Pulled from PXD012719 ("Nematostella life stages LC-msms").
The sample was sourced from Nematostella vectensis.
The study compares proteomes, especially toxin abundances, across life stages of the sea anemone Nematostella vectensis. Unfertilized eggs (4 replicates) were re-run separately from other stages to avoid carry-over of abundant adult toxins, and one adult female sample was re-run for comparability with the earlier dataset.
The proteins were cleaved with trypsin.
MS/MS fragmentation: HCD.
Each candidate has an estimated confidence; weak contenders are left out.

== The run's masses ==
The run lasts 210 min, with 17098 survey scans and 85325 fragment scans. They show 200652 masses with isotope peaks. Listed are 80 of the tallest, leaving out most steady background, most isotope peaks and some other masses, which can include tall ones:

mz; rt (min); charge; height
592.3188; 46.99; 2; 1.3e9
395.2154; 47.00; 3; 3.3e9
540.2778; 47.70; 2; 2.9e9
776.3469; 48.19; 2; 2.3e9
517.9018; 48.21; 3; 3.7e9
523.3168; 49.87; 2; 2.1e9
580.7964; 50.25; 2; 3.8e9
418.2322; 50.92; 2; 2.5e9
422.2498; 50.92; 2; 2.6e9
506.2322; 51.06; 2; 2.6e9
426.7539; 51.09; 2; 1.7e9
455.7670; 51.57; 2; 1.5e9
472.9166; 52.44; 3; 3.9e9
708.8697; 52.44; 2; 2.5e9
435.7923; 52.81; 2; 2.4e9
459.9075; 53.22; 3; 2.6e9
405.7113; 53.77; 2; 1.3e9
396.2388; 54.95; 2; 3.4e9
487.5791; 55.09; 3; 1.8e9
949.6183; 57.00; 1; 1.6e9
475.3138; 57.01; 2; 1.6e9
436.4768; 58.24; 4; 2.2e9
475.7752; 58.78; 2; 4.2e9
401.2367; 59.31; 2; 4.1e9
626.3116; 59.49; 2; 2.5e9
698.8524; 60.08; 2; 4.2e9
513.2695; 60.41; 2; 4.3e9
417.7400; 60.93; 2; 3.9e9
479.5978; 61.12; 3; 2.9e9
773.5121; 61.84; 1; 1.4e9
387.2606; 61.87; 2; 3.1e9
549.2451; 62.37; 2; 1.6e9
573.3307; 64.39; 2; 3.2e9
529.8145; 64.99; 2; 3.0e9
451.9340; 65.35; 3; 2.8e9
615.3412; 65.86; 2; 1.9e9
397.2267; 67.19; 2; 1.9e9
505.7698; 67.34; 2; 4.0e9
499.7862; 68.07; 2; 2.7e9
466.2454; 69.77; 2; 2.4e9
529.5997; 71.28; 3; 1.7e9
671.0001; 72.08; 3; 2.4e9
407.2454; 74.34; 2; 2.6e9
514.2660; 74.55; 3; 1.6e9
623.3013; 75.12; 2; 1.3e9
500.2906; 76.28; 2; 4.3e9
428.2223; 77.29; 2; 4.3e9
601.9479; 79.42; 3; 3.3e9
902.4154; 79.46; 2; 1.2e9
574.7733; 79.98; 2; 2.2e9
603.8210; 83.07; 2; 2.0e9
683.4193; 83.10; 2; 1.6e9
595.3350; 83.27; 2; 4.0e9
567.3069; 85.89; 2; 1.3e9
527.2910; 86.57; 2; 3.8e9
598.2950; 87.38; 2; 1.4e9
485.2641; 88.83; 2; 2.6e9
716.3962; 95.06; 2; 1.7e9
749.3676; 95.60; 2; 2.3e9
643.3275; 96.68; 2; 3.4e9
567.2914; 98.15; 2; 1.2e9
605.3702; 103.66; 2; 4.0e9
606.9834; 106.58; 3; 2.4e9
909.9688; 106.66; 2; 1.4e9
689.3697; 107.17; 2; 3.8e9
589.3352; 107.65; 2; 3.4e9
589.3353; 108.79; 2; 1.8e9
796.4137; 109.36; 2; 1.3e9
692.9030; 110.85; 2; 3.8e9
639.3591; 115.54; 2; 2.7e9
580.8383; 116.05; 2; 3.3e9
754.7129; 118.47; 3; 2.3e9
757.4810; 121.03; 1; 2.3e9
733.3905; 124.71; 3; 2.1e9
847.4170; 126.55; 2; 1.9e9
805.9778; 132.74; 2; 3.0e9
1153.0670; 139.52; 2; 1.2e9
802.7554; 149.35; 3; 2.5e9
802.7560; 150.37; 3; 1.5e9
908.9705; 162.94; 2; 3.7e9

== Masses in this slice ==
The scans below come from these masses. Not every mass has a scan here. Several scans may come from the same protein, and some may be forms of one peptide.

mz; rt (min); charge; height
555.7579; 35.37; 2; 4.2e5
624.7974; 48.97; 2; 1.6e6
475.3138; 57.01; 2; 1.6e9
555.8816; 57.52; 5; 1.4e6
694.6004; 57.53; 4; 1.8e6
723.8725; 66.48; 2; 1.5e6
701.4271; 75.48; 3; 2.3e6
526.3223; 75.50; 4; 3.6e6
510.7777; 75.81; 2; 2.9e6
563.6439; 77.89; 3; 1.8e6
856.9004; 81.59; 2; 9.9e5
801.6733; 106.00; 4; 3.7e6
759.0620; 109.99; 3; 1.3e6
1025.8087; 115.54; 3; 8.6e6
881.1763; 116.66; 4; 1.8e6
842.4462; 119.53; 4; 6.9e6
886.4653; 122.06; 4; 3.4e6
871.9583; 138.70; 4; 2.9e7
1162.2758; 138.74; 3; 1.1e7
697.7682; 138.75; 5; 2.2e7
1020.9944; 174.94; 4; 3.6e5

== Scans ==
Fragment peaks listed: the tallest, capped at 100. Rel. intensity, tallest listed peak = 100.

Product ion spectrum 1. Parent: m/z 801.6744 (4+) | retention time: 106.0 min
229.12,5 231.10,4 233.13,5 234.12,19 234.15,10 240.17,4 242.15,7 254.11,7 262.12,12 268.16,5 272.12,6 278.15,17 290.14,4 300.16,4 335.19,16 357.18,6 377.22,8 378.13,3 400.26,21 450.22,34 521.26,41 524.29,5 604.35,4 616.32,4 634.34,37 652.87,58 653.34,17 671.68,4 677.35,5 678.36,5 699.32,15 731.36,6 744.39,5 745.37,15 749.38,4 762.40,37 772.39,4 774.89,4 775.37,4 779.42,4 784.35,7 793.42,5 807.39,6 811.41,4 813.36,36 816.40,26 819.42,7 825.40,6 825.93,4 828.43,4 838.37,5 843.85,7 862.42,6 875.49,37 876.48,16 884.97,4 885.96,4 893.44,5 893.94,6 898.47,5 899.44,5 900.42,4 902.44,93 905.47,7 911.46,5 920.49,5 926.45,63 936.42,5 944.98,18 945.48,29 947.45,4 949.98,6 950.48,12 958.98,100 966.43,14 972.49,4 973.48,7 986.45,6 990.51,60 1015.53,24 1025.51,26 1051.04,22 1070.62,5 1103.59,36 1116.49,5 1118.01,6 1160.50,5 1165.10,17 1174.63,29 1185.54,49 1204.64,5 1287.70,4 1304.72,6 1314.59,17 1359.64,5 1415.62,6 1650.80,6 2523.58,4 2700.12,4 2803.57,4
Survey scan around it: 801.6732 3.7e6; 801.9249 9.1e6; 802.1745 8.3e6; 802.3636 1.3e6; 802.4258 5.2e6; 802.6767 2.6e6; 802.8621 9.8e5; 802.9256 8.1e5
What each peak is: 234.15 = y2 +SK | 335.19 = y3 +T | 450.22 = y4 +D | 521.26 = y5 +A | 634.34 = y6 +L | 762.40 = y7 +Q | 875.49 = y8 +L | 990.51 = y9 +D | 1103.59 = y10 +L | 1174.63 = y11 +A | 1287.70 = y12 +L | 262.12 = b2 +NF | 899.44 = b8 | 731.36 = b14^2 | 774.89 = b15^2 +S | 825.40 = b16^2 +T | 902.44 = b18^2 +PG | 958.98 = b19^2 +I | 1015.53 = b20^2 +L | 677.35 = b20^3 | 1051.04 = b21^2 +A | 1165.10 = b23^2 +LD | 616.32 = y6-18 | 744.39 = y7-18 | 745.37 = y7-17 | 972.49 = y9-18 | 973.48 = y9-17 | 816.40 = b16-18^2 | 893.44 = b18-18^2 | 893.94 = b18-17^2 | 949.98 = b19-18^2 | 950.48 = b19-17^2 | 234.12 = a2 | 229.12 = int. LD | 242.15 = int. QI | 268.16 = int. PGL | 300.16 = int. ALD | 357.18 = int. DLQ
Potential peptides: {"NFTQIASHPGLHSASTPGILALDLQLADTSK": 0.99}
From: Pre-mRNA-processing factor 19 (NEMVEDRAFT_v1g199033, A7RLW2)

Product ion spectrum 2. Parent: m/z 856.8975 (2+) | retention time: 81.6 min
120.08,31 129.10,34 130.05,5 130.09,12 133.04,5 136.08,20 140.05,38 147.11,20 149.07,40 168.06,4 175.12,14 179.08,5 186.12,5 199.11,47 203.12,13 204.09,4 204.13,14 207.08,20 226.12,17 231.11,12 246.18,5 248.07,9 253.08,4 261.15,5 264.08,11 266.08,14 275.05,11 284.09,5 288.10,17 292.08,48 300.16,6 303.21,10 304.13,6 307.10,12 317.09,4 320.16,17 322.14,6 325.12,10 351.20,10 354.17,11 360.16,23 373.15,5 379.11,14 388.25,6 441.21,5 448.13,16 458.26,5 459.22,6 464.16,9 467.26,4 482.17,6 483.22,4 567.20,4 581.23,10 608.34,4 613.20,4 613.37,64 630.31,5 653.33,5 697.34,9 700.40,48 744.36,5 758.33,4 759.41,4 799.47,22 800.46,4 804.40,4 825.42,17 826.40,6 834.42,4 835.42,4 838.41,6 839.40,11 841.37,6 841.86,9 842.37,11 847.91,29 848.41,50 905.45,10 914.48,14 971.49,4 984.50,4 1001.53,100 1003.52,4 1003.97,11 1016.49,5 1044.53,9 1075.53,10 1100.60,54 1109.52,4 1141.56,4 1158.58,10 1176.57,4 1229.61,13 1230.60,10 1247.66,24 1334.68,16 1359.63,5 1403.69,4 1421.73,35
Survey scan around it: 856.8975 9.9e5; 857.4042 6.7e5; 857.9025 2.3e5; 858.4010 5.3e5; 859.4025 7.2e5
What each peak is: 147.11 = y1 +K | 388.25 = y3 +QL | 613.37 = y5 +PQ | 700.40 = y6 +S | 799.47 = y7 +V | 914.48 = y8 +D | 1001.53 = y9 +S | 1100.60 = y10 +V | 1247.66 = y11 +F | 1334.68 = y12 +S | 1421.73 = y13 +S | 292.08 = b2 +MC[Carbamidomethyl] | 379.11 = b3 +S | 613.20 = b5 +SF | 129.10 = y1-18 | 130.09 = y1-17 | 984.50 = y9-17 | 1403.69 = y13-18 | 448.13 = b4-18 | 264.08 = a2 | 226.12 = int. PQ | 248.07 = int. C[Carbamidomethyl]S | 304.13 = int. SSF-18 | 322.14 = int. SSF | 354.17 = int. PQQ | 441.21 = int. SPQQ | 467.26 = int. PQQL | 120.08 = imm(F) | 133.04 = imm(C(cam))
Potential peptides: {"MC[Carbamidomethyl]SSFVSDVSPQQLK": 0.90}
From: Structural maintenance of chromosomes protein (NEMVEDRAFT_v1g106520, A7S6N1)

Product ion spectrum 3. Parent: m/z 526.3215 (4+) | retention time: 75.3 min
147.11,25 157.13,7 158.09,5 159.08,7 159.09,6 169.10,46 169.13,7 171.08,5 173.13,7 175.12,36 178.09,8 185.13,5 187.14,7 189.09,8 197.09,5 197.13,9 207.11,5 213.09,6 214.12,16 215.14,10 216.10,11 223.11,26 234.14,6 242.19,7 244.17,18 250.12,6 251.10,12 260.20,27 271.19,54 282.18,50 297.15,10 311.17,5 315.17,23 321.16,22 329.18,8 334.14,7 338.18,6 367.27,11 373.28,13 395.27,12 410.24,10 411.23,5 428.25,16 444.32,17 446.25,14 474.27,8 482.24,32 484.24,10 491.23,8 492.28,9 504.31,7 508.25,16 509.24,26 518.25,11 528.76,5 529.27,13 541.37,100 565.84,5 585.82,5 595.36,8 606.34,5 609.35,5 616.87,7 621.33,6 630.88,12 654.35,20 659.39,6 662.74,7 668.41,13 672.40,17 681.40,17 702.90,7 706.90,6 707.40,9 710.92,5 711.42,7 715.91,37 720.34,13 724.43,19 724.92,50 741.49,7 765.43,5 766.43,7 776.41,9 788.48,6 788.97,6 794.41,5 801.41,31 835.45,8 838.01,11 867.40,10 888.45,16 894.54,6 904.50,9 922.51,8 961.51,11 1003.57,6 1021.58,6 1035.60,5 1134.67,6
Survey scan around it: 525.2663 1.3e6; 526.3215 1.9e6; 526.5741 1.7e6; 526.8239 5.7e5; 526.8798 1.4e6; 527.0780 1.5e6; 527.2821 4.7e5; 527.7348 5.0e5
What each peak is: 147.11 = y1 +K | 260.20 = y2 +L | 373.28 = y3 +I | 187.14 = y3^2 | 444.32 = y4 +A | 541.37 = y5 +P | 271.19 = y5^2 | 741.49 = y7 +SI | 724.43 = y14^2 | 788.48 = y15^2 +K | 838.01 = y16^2 +V | 668.41 = y19^3 +NTL | 214.12 = b2 +VN | 315.17 = b3 +T | 428.25 = b4 +L | 595.36 = b11^2 | 630.88 = b12^2 +A | 681.40 = b13^2 +T | 724.92 = b14^2 +S | 242.19 = y2-18 | 197.09 = b2-17 | 297.15 = b3-18 | 410.24 = b4-18 | 411.23 = b4-17 | 672.40 = b13-18^2 | 715.91 = b14-18^2 | 157.13 = int. AI-28 | 159.08 = int. SA | 169.10 = int. PA | 171.08 = int. TS-18 | 185.13 = int. AI | 189.09 = int. TS | 197.13 = int. TL-18 | 215.14 = int. TL | 216.10 = int. NT | 282.18 = int. IPA | 311.17 = int. NTL-18 | 329.18 = int. NTL | 395.27 = int. IPAI | 606.34 = int. PRPPSA
Potential peptides: {"VNTLVKPRPPSATSIPAILK": 0.99}
From: Pre-mRNA-processing factor 19 (NEMVEDRAFT_v1g199033, A7RLW2)

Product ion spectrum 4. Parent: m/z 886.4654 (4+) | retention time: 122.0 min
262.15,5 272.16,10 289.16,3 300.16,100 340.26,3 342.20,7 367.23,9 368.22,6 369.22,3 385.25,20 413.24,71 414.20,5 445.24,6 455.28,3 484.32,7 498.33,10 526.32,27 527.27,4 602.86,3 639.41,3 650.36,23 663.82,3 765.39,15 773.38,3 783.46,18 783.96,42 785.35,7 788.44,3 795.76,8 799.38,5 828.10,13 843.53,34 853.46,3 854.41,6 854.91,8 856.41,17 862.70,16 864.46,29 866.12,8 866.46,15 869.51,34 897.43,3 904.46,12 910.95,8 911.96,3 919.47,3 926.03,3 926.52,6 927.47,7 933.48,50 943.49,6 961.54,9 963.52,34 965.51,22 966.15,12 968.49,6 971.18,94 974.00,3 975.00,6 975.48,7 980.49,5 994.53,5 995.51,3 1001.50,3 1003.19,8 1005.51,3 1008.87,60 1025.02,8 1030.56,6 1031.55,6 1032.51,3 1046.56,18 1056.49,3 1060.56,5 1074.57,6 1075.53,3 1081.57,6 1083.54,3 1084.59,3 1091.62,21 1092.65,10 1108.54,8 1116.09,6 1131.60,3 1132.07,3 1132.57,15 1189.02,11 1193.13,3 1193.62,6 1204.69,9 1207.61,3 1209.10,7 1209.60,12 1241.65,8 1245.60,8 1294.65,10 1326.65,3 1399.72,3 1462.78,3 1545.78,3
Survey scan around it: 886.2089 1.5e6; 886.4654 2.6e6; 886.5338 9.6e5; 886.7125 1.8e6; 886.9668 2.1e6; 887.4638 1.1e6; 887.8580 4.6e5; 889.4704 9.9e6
What each peak is: none made
Potential peptides: no confident match

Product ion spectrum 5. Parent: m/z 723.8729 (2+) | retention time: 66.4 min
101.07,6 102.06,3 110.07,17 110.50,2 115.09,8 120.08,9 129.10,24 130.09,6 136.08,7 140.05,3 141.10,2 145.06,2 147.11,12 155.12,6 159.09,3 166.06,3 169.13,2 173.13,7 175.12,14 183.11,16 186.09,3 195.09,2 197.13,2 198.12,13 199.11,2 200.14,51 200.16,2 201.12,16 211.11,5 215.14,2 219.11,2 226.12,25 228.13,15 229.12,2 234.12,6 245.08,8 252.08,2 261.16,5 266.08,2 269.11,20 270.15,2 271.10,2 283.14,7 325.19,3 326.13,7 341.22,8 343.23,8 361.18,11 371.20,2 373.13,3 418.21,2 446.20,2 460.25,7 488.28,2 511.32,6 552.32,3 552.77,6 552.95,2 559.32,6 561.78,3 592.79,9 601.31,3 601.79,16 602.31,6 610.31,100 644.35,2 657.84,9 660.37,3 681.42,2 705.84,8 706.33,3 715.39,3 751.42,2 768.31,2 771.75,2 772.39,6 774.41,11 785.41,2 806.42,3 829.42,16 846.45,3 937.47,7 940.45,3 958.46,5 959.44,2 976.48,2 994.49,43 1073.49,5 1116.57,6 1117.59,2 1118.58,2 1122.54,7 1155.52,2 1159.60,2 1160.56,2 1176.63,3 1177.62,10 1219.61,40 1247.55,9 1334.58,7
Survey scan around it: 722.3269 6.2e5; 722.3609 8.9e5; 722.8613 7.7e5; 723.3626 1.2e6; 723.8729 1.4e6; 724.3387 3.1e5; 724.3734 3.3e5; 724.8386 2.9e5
What each peak is: 175.12 = y1 +R | 361.18 = y3 +GE | 460.25 = y4 +V | 559.32 = y5 +V | 660.37 = y6 +T | 774.41 = y7 +N | 937.47 = y8 +Y | 994.49 = y9 +G | 1122.54 = y10 +Q | 561.78 = y10^2 | 1219.61 = y11 +P | 610.31 = y11^2 | 228.13 = b2 +NL | 325.19 = b3 +P | 976.48 = y9-18 | 552.77 = y10-18^2 | 601.31 = y11-18^2 | 601.79 = y11-17^2 | 657.84 = y12-18^2 | 211.11 = b2-17 | 200.14 = a2 | 173.13 = int. TV-28 | 183.11 = int. TV-18 | 186.09 = int. QG | 198.12 = int. PQ-28 | 201.12 = int. TV | 226.12 = int. PQ | 283.14 = int. PQG | 446.20 = int. PQGY | 101.07 = imm(Q) | 102.06 = imm(E) | 136.08 = imm(Y)
Potential peptides: {"NLPQGYNTVVGER": 0.99}
From: ABC-type xenobiotic transporter (NEMVEDRAFT_v1g237874, A7RFK3)

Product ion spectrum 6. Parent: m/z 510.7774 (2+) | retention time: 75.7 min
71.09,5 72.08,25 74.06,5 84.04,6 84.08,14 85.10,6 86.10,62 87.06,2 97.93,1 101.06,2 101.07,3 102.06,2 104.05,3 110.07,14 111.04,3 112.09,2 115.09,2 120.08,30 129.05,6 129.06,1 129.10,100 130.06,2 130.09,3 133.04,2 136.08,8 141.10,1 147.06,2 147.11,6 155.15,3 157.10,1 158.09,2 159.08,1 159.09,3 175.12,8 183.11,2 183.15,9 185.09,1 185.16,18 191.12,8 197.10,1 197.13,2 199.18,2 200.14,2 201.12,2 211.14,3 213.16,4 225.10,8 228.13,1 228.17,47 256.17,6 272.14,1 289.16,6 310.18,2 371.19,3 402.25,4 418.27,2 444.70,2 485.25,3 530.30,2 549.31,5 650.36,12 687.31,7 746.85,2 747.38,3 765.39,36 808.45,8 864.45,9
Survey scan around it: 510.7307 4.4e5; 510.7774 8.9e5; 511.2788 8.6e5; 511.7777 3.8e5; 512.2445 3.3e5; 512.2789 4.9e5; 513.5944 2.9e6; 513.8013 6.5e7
What each peak is: 175.12 = y1 +R | 289.16 = y3 +GG | 402.25 = y4 +L | 549.31 = y5 +F | 650.36 = y6 +T | 765.39 = y7 +D | 864.45 = y8 +V | 157.10 = b1 +[Carbamidomethyl]-V | 256.17 = b2 +V | 371.19 = b3 +D | 158.09 = y1-17 | 272.14 = y3-17 | 747.38 = y7-18 | 129.10 = a1 | 228.17 = a2 | 228.13 = int. LGG | 72.08 = imm(V) | 74.06 = imm(T) | 86.10 = imm(L/I) | 112.09 = imm(R-17) | 120.08 = imm(F)
Potential peptides: {"[Carbamidomethyl]-VVDTFLGGR": 0.85}
From: Amidohydrolase 3 domain-containing protein (NEMVEDRAFT_v1g202708, A7RVE1)

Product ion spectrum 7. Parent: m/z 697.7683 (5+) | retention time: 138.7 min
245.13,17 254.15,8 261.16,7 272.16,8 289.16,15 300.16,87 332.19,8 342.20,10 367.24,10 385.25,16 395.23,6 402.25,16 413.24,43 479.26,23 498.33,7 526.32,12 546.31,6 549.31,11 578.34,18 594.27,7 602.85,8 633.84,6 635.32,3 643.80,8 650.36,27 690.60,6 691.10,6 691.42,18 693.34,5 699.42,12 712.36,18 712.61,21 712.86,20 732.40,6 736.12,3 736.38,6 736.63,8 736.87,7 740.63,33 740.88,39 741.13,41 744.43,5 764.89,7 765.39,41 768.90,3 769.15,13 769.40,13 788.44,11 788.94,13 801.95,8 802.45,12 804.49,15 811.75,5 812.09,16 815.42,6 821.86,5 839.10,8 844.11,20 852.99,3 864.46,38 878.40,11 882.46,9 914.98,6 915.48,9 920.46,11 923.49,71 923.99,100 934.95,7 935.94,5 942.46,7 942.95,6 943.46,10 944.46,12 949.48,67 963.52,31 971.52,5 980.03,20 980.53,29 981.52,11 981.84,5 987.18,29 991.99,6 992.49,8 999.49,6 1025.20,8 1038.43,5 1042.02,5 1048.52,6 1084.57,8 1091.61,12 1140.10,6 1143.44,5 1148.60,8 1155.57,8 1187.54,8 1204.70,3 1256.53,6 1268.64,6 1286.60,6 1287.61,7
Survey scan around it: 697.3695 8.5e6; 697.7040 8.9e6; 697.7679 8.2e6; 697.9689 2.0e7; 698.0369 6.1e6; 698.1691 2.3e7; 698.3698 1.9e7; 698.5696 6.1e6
Compared with scan 6, this peptide measures about 2464.26 Da heavier. Recurring here: that scan's y3, y4, y5, y6, y7 and y8.
What each peak is: 289.16 = y3 +GGR | 402.25 = y4 +L | 549.31 = y5 +F | 650.36 = y6 +T | 765.39 = y7 +D | 864.46 = y8 +V | 963.52 = y9 +V | 1091.61 = y10 +K | 546.31 = y10^2 | 1204.70 = y11 +I | 602.85 = y11^2 | 788.44 = y14^2 +LEE | 1084.57 = y19^2 | 1148.60 = y20^2 +Q | 811.75 = y21^3 +H | 844.11 = y22^3 +P | 920.46 = y24^3 +DN | 949.48 = y25^3 +S | 987.18 = y26^3 +I | 300.16 = b3 +ADL | 413.24 = b4 +L | 526.32 = b5 +I | 395.23 = b4-18 | 272.16 = a3 | 385.25 = a4 | 498.33 = a5 | 342.20 = int. DLL | 788.94 = y14^2 iso1
Potential peptides: {"ADLLIISDNPHQMDAFKLEEIKVVDTFLGGR": 0.99}
From: Amidohydrolase 3 domain-containing protein (NEMVEDRAFT_v1g202708, A7RVE1)

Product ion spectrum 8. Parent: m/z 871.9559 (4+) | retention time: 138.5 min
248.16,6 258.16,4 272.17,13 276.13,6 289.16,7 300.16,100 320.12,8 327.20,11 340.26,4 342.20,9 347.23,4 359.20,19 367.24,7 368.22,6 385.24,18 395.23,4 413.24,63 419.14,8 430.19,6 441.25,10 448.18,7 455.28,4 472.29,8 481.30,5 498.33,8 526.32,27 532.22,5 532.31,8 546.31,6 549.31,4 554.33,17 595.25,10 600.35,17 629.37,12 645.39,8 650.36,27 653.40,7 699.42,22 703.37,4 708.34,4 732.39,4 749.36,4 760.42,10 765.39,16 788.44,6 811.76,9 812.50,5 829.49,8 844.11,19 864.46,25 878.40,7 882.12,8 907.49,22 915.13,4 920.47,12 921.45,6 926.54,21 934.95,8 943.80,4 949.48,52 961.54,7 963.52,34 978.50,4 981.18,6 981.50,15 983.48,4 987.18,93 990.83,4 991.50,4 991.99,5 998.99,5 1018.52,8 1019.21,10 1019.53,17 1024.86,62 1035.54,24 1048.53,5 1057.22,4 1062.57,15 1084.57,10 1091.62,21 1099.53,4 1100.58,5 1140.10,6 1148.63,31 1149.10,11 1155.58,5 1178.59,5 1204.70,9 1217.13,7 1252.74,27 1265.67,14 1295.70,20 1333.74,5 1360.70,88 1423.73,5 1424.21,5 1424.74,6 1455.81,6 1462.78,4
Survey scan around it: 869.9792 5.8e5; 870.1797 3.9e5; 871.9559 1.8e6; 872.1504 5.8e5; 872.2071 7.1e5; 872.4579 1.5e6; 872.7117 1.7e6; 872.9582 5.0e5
Same neutral mass as scan 7, in a different charge state and at about the same time. The peaks in common include that scan's y11, y14^2, y19^2, y21^3, y22^3, y24^3, y25^3 and y26^3.
What each peak is: 289.16 = y3 +GGR | 549.31 = y5 +FL | 650.36 = y6 +T | 765.39 = y7 +D | 864.46 = y8 +V | 963.52 = y9 +V | 1091.62 = y10 +K | 546.31 = y10^2 | 1204.70 = y11 +I | 1333.74 = y12 +E | 1462.78 = y13 +E | 788.44 = y14^2 +L | 961.54 = y17^2 +AFK | 1084.57 = y19^2 +MD | 1217.13 = y21^2 +HQ | 811.76 = y21^3 | 1265.67 = y22^2 +P | 844.11 = y22^3 | 882.12 = y23^3 +N | 920.47 = y24^3 +D | 949.48 = y25^3 +S | 987.18 = y26^3 +I | 1024.86 = y27^3 +I | 1062.57 = y28^3 +L | 300.16 = b3 +ADL | 413.24 = b4 +L | 526.32 = b5 +I | 1360.70 = b24^2 | 907.49 = b24^3 | 1140.10 = y20-17^2 | 395.23 = b4-18 | 1035.54 = b10-17 | 385.24 = a4 | 498.33 = a5 | 340.26 = int. LLI | 342.20 = int. DLL | 430.19 = int. ISDN | 455.28 = int. DLLI
Potential peptides: {"ADLLIISDNPHQMDAFKLEEIKVVDTFLGGR": 0.99}
From: Amidohydrolase 3 domain-containing protein (NEMVEDRAFT_v1g202708, A7RVE1)

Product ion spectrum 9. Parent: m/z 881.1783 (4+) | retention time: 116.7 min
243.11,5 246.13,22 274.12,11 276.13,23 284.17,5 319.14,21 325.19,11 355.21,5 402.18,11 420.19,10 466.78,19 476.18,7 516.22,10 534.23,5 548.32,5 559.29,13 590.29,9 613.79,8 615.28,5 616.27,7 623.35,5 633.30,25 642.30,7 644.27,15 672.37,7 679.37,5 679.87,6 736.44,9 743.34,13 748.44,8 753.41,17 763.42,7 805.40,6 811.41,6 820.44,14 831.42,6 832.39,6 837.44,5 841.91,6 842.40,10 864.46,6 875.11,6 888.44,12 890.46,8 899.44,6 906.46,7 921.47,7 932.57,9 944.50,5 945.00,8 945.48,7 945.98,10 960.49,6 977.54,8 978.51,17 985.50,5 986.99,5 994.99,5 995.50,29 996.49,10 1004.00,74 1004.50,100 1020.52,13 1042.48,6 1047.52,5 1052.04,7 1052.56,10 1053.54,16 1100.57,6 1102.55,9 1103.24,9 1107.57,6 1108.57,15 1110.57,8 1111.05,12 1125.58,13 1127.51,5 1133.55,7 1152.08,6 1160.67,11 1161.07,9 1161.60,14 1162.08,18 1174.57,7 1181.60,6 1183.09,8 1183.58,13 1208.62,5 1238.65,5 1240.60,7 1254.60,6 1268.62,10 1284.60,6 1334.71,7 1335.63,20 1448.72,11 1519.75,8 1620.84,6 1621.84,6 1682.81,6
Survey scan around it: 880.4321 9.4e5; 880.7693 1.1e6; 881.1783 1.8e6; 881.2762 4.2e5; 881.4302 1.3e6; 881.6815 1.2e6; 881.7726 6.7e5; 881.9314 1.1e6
What each peak is: 763.42 = y7 | 820.44 = y8 +G | 921.47 = y9 +T | 978.51 = y10 +G | 1125.58 = y11 +F | 1238.65 = y12 +I | 1620.84 = y16 | 1052.56 = y20^2 | 1183.09 = y22^2 +TC[Carbamidomethyl] | 888.44 = y25^3 +QGL | 274.12 = b2 +C[Carbamidomethyl]I | 476.18 = b4 +SD | 644.27 = b6 +PA | 743.34 = b7 +V | 1042.48 = b10 +NQG | 960.49 = y10-18 | 1107.57 = y11-18 | 1108.57 = y11-17 | 1334.71 = y13-17 | 753.41 = y15-18^2 | 1174.57 = y22-17^2 | 246.13 = a2 | 616.27 = a6 | 1621.84 = y16 iso1
Potential peptides: {"C[Carbamidomethyl]ISDPAVNQGLTC[Carbamidomethyl]AQFHPDGLIFGTGTSDSIIK as its M+2 isotope": 0.80, "C[Carbamidomethyl]ISDPAVNQGLTC[Carbamidomethyl]AQ[Deamidated]FHPDGLIFGTGTSDSIIK as its M+1 isotope": 0.10}
A deamidated peptide is hard to tell from a heavier isotope of the unmodified one.
From: Pre-mRNA-processing factor 19 (NEMVEDRAFT_v1g199033, A7RLW2)

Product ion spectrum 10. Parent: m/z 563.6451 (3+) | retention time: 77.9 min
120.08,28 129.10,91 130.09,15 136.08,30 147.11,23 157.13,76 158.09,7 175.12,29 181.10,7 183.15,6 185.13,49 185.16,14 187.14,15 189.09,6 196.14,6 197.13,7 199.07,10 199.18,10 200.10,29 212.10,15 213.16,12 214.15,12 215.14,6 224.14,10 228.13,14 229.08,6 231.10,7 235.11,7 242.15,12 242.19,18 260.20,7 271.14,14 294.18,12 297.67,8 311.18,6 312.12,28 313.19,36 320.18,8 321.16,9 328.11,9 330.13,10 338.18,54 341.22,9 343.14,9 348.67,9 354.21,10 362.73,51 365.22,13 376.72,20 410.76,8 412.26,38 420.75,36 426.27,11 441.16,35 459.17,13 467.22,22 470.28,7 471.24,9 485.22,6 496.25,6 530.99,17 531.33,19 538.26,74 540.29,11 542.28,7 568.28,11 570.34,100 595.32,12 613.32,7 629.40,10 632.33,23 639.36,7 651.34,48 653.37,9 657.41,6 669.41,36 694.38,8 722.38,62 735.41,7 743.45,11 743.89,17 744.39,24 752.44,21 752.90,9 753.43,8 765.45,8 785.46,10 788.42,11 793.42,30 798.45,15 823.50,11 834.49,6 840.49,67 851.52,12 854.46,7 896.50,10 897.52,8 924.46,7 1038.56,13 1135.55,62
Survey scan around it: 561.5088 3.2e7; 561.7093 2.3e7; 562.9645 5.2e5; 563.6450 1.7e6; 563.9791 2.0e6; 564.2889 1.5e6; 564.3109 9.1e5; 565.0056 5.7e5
What each peak is: 175.12 = y1 +R | 338.18 = y2 +Y | 467.22 = y3 +E | 538.26 = y4 +A | 651.34 = y5 +I | 722.38 = y6 +A | 793.42 = y7 +A | 924.46 = y8 +M | 1135.55 = y10 +PN | 568.28 = y10^2 | 632.33 = y11^2 +K | 752.90 = y13^2 +QL | 788.42 = y14^2 +A | 185.13 = b2 +LA | 313.19 = b3 +Q | 426.27 = b4 +L | 765.45 = b7 +KPN | 896.50 = b8 +M | 158.09 = y1-17 | 321.16 = y2-17 | 743.89 = y13-18^2 | 744.39 = y13-17^2 | 157.13 = a2 | 343.14 = int. PNM | 471.24 = int. KPNM | 485.22 = int. PNMAA | 136.08 = imm(Y)
Potential peptides: {"LAQLKPNMAAIAEYR": 0.99}
From: Structural maintenance of chromosomes protein (NEMVEDRAFT_v1g106520, A7S6N1)

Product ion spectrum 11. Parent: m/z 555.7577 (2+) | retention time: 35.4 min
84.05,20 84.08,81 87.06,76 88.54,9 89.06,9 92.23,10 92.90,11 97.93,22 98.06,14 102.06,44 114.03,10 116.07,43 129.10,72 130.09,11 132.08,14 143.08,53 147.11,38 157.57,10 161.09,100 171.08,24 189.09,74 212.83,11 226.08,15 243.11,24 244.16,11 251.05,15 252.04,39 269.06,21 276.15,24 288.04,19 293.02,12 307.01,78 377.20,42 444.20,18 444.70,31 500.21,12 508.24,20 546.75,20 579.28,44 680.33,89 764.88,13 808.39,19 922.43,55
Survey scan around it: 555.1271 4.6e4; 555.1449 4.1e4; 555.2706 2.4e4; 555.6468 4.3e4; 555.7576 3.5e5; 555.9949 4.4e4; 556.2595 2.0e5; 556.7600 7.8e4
What each peak is: 147.11 = y1 +K | 276.15 = y2 +E | 377.20 = y3 +T | 508.24 = y4 +M | 579.28 = y5 +A | 680.33 = y6 +T | 808.39 = y7 +Q | 922.43 = y8 +N | 189.09 = b2 +ST | 129.10 = y1-18 | 130.09 = y1-17 | 171.08 = b2-18 | 161.09 = a2 | 546.75 = precursor-18^2 | 243.11 = int. NQ | 84.05 = imm(E-18) | 84.08 = imm(K-17) | 87.06 = imm(N) | 102.06 = imm(E)
Potential peptides: {"STNQTAMTEK": 0.99}
From: Amidohydrolase 3 domain-containing protein (NEMVEDRAFT_v1g202708, A7RVE1)

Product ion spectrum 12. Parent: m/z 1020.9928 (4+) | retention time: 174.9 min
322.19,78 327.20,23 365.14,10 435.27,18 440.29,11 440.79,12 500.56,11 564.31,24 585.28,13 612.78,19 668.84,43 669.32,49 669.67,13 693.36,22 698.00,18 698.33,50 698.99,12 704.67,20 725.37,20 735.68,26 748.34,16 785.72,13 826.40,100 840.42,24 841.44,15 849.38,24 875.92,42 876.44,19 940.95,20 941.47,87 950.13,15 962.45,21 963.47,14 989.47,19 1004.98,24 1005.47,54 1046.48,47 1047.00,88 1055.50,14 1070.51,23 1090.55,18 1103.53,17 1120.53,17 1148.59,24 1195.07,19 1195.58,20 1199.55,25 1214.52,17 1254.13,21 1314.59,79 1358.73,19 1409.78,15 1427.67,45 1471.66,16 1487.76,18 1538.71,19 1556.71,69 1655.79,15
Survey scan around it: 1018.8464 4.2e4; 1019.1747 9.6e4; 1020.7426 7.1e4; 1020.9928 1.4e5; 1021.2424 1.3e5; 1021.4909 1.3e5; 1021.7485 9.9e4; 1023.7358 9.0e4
What each peak is: 435.27 = y3 +LFR | 564.31 = y4 +E | 693.36 = y5 +E | 840.42 = y6 +F | 941.47 = y7 +T | 1070.51 = y8 +E | 1199.55 = y9 +E | 1314.59 = y10 +D | 1427.67 = y11 +I | 1556.71 = y12 +E | 1655.79 = y13 +V | 322.19 = b3 +LHA | 668.84 = b11^2 | 725.37 = b12^2 +L | 826.40 = b14^2 +SD | 875.92 = b15^2 +V | 1004.98 = b17^2 +EE | 1055.50 = b18^2 +T | 1538.71 = y12-18 | 1046.48 = b18-18^2 | 1103.53 = b19-17^2 | 1005.47 = b17^2 iso1
Potential peptides: {"LHAYDQHLNMILSDVEETITTVEIDEETFEELFR as its M+1 isotope": 0.99}
From: U6 snRNA-associated Sm-like protein LSm3 (LSM3, A7RNM2)

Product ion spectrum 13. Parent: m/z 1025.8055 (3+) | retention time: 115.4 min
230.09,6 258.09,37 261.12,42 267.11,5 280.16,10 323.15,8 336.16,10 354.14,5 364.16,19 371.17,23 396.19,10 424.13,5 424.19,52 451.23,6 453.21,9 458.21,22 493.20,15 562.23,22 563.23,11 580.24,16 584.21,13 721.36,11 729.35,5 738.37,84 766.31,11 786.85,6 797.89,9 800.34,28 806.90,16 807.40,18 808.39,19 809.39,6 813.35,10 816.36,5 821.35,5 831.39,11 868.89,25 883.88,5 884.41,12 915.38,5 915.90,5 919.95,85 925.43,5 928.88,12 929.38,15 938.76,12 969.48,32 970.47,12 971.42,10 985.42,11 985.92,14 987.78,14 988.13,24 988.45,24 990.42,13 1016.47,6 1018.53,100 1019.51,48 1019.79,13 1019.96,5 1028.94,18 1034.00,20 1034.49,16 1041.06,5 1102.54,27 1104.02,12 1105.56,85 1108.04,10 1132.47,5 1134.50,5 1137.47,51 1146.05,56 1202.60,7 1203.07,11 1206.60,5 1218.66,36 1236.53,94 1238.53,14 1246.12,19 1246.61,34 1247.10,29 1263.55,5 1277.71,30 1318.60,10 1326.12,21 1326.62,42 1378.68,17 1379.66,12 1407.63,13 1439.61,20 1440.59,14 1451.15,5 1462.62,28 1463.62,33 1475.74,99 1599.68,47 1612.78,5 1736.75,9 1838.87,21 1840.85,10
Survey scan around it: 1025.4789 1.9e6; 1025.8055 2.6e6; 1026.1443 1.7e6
What each peak is: 451.23 = y3 +FER | 721.36 = y6 +GNV | 808.39 = y7 +S | 1018.53 = y9 +PL | 1105.56 = y10 +S | 1218.66 = y11 +I | 1378.68 = y12 +C[Carbamidomethyl] | 1475.74 = y13 +P | 738.37 = y13^2 | 1612.78 = y14 +H | 806.90 = y14^2 | 1838.87 = y16 +PE | 919.95 = y16^2 | 969.48 = y17^2 +V | 1034.00 = y18^2 +E | 1102.54 = y19^2 +H | 1146.05 = y20^2 +S | 1202.60 = y21^2 +I | 1246.12 = y22^2 +S | 1326.12 = y23^2 +C[Carbamidomethyl] | 1407.63 = y24^2 +Y | 1463.62 = b12 | 929.38 = b15^2 +HPC[Carbamidomethyl] | 985.92 = b16^2 +I | 1134.50 = b19^2 +SPL | 1263.55 = b22^2 +SGN | 1451.15 = b25^2 +VFE | 396.19 = y7-17^2 | 797.89 = y14-18^2 | 1019.79 = precursor-18^3 | 230.09 = int. PC[Carbamidomethyl]-28 | 258.09 = int. PC[Carbamidomethyl] | 267.11 = int. HE | 354.14 = int. SHE | 364.16 = int. PEH | 371.17 = int. PC[Carbamidomethyl]I | 453.21 = int. SHEV | 458.21 = int. PC[Carbamidomethyl]IS | 807.40 = y14^2 iso1 | 1326.62 = y23^2 iso1
Potential peptides: {"[Carbamyl]-AFYC[Carbamidomethyl]SISHEVPEHPC[Carbamidomethyl]ISPLSGNVFER": 0.65}
From: Pre-mRNA-processing factor 19 (NEMVEDRAFT_v1g199033, A7RLW2), if the peptide is right

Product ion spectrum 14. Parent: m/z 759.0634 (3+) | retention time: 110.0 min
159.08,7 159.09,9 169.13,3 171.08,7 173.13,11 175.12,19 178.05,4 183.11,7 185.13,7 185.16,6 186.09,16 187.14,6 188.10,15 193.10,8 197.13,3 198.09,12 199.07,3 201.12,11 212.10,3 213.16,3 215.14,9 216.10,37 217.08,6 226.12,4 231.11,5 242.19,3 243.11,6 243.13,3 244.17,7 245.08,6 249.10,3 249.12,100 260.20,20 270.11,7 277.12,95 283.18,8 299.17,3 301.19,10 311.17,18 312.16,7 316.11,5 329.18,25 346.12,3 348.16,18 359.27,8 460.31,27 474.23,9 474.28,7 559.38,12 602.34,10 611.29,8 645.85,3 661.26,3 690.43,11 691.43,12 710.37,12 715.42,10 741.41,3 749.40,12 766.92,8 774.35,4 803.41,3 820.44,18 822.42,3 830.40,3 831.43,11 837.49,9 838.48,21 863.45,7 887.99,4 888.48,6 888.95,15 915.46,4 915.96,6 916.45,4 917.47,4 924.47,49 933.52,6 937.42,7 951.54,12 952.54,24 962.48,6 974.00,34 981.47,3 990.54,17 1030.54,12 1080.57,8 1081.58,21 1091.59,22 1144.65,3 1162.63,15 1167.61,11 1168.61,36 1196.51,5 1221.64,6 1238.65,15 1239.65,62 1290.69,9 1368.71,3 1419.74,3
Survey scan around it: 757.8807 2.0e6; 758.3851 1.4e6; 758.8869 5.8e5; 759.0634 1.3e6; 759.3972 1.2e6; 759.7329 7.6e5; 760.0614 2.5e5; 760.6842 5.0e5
What each peak is: none made
Potential peptides: no peptide assigned

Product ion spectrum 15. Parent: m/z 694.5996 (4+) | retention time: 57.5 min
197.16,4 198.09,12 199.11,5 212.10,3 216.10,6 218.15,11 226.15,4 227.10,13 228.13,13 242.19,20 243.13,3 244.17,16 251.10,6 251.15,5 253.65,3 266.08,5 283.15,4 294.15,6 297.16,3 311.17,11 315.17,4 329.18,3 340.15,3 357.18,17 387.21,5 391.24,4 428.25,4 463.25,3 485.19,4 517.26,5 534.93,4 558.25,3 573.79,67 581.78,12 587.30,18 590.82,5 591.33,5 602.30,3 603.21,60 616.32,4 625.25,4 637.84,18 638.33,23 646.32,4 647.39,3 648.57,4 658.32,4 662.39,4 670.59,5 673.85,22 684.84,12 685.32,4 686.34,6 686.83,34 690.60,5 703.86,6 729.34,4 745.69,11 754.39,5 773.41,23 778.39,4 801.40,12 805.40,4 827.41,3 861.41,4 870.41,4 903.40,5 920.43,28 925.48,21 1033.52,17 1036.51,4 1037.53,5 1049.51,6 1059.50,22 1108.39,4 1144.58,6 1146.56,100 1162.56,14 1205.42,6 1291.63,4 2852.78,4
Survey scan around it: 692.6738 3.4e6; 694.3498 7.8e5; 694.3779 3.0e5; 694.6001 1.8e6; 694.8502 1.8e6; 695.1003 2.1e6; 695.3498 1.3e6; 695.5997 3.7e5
What each peak is: 587.30 = y4 | 294.15 = y4^2 | 773.41 = y6 +SV | 387.21 = y6^2 | 1291.63 = y11 | 646.32 = y11^2 | 801.40 = y14^2 +PNV | 1049.51 = y19^2 | 745.69 = y20^3 +H | 315.17 = b3 +VSQ | 428.25 = b4 +L | 1037.53 = b10 | 778.39 = b15^2 | 686.83 = y12-18^2 | 861.41 = y15-17^2 | 297.16 = b3-18 | 684.84 = b13-17^2 | 1036.51 = b20-18^2
Potential peptides: {"VSQLIHNSSAHPNVASC[Carbamidomethyl]TVSVHFQR": 0.90}
From: Structural maintenance of chromosomes protein (NEMVEDRAFT_v1g106520, A7S6N1)

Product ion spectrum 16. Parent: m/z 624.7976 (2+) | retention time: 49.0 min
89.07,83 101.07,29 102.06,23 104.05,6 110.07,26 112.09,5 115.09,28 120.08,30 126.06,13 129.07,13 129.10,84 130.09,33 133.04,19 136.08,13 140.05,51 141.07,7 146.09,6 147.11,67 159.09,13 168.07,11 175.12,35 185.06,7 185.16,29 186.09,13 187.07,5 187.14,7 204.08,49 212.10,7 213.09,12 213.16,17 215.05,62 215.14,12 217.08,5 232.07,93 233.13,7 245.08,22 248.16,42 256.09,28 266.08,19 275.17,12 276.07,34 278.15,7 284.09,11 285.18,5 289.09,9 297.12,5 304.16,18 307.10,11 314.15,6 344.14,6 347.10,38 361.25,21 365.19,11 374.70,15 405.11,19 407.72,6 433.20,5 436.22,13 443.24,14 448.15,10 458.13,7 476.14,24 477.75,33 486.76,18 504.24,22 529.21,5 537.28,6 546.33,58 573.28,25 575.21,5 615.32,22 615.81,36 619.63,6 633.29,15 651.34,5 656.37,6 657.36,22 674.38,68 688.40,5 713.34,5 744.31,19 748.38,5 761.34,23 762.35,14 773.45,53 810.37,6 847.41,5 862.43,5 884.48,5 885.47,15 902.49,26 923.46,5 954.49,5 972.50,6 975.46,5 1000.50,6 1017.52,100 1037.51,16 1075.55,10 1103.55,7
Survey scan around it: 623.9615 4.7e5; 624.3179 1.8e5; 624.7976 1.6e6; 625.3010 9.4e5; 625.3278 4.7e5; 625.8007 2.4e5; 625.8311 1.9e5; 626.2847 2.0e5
What each peak is: 147.11 = y1 +K | 248.16 = y2 +T | 361.25 = y3 +I | 546.33 = y5 +GQ | 674.38 = y6 +Q | 773.45 = y7 +V | 902.49 = y8 +E | 1017.52 = y9 +D | 232.07 = b2 +AC[Carbamidomethyl] | 347.10 = b3 +D | 476.14 = b4 +E | 575.21 = b5 +V | 129.10 = y1-18 | 130.09 = y1-17 | 656.37 = y6-18 | 657.36 = y6-17 | 884.48 = y8-18 | 885.47 = y8-17 | 443.24 = y8-17^2 | 1000.50 = y9-17 | 458.13 = b4-18 | 204.08 = a2 | 448.15 = a4 | 314.15 = int. QGQ | 344.14 = int. DEV | 405.11 = int. C[Carbamidomethyl]DE | 101.07 = imm(Q) | 102.06 = imm(E) | 133.04 = imm(C(cam))
Potential peptides: {"AC[Carbamidomethyl]DEVQGQITK": 0.99}
From: Structural maintenance of chromosomes protein (NEMVEDRAFT_v1g106520, A7S6N1)

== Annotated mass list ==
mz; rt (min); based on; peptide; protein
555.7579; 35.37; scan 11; STNQTAMTEK; Amidohydrolase 3 domain-containing protein (A7RVE1)
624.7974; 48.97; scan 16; AC[Carbamidomethyl]DEVQGQITK; Structural maintenance of chromosomes protein (A7S6N1)
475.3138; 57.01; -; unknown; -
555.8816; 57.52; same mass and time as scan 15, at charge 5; VSQLIHNSSAHPNVASC[Carbamidomethyl]TVSVHFQR; Structural maintenance of chromosomes protein (A7S6N1)
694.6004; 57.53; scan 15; VSQLIHNSSAHPNVASC[Carbamidomethyl]TVSVHFQR; Structural maintenance of chromosomes protein (A7S6N1)
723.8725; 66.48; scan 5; NLPQGYNTVVGER; ABC-type xenobiotic transporter (A7RFK3)
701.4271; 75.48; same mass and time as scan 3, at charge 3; VNTLVKPRPPSATSIPAILK; Pre-mRNA-processing factor 19 (A7RLW2)
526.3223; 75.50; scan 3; VNTLVKPRPPSATSIPAILK; Pre-mRNA-processing factor 19 (A7RLW2)
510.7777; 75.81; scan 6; [Carbamidomethyl]-VVDTFLGGR; Amidohydrolase 3 domain-containing protein (A7RVE1)
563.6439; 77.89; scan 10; LAQLKPNMAAIAEYR; Structural maintenance of chromosomes protein (A7S6N1)
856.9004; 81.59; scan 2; MC[Carbamidomethyl]SSFVSDVSPQQLK; Structural maintenance of chromosomes protein (A7S6N1)
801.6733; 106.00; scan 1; NFTQIASHPGLHSASTPGILALDLQLADTSK; Pre-mRNA-processing factor 19 (A7RLW2)
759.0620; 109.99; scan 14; unknown; -
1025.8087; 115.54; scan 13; [Carbamyl]-AFYC[Carbamidomethyl]SISHEVPEHPC[Carbamidomethyl]ISPLSGNVFER (uncertain); Pre-mRNA-processing factor 19 (A7RLW2), if the peptide is right
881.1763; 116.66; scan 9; C[Carbamidomethyl]ISDPAVNQGLTC[Carbamidomethyl]AQFHPDGLIFGTGTSDSIIK as its M+2 isotope (uncertain); Pre-mRNA-processing factor 19 (A7RLW2)
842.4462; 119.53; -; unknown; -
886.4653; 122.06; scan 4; unknown; -
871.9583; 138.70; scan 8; ADLLIISDNPHQMDAFKLEEIKVVDTFLGGR; Amidohydrolase 3 domain-containing protein (A7RVE1)
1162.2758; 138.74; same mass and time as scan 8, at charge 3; ADLLIISDNPHQMDAFKLEEIKVVDTFLGGR; Amidohydrolase 3 domain-containing protein (A7RVE1)
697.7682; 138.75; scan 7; ADLLIISDNPHQMDAFKLEEIKVVDTFLGGR; Amidohydrolase 3 domain-containing protein (A7RVE1)
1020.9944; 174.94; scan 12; LHAYDQHLNMILSDVEETITTVEIDEETFEELFR as its M+1 isotope; LSM3

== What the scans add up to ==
- Scans 1, 3 and 9: 3 peptides of Pre-mRNA-processing factor 19 (NEMVEDRAFT_v1g199033, A7RLW2). These scans cover residues 57-76, 209-239 and 347-379 of its 508 residues. Scan 13 may belong here too.
- Scans 2, 10, 15 and 16: 4 peptides of Structural maintenance of chromosomes protein (NEMVEDRAFT_v1g106520, A7S6N1). These scans cover residues 74-98, 696-710, 845-855 and 1018-1032 of its 1221 residues.
- Scans 6, 7, 8 and 11: 3 peptides of Amidohydrolase 3 domain-containing protein (NEMVEDRAFT_v1g202708, A7RVE1). These scans cover residues 521-561 of its 572 residues.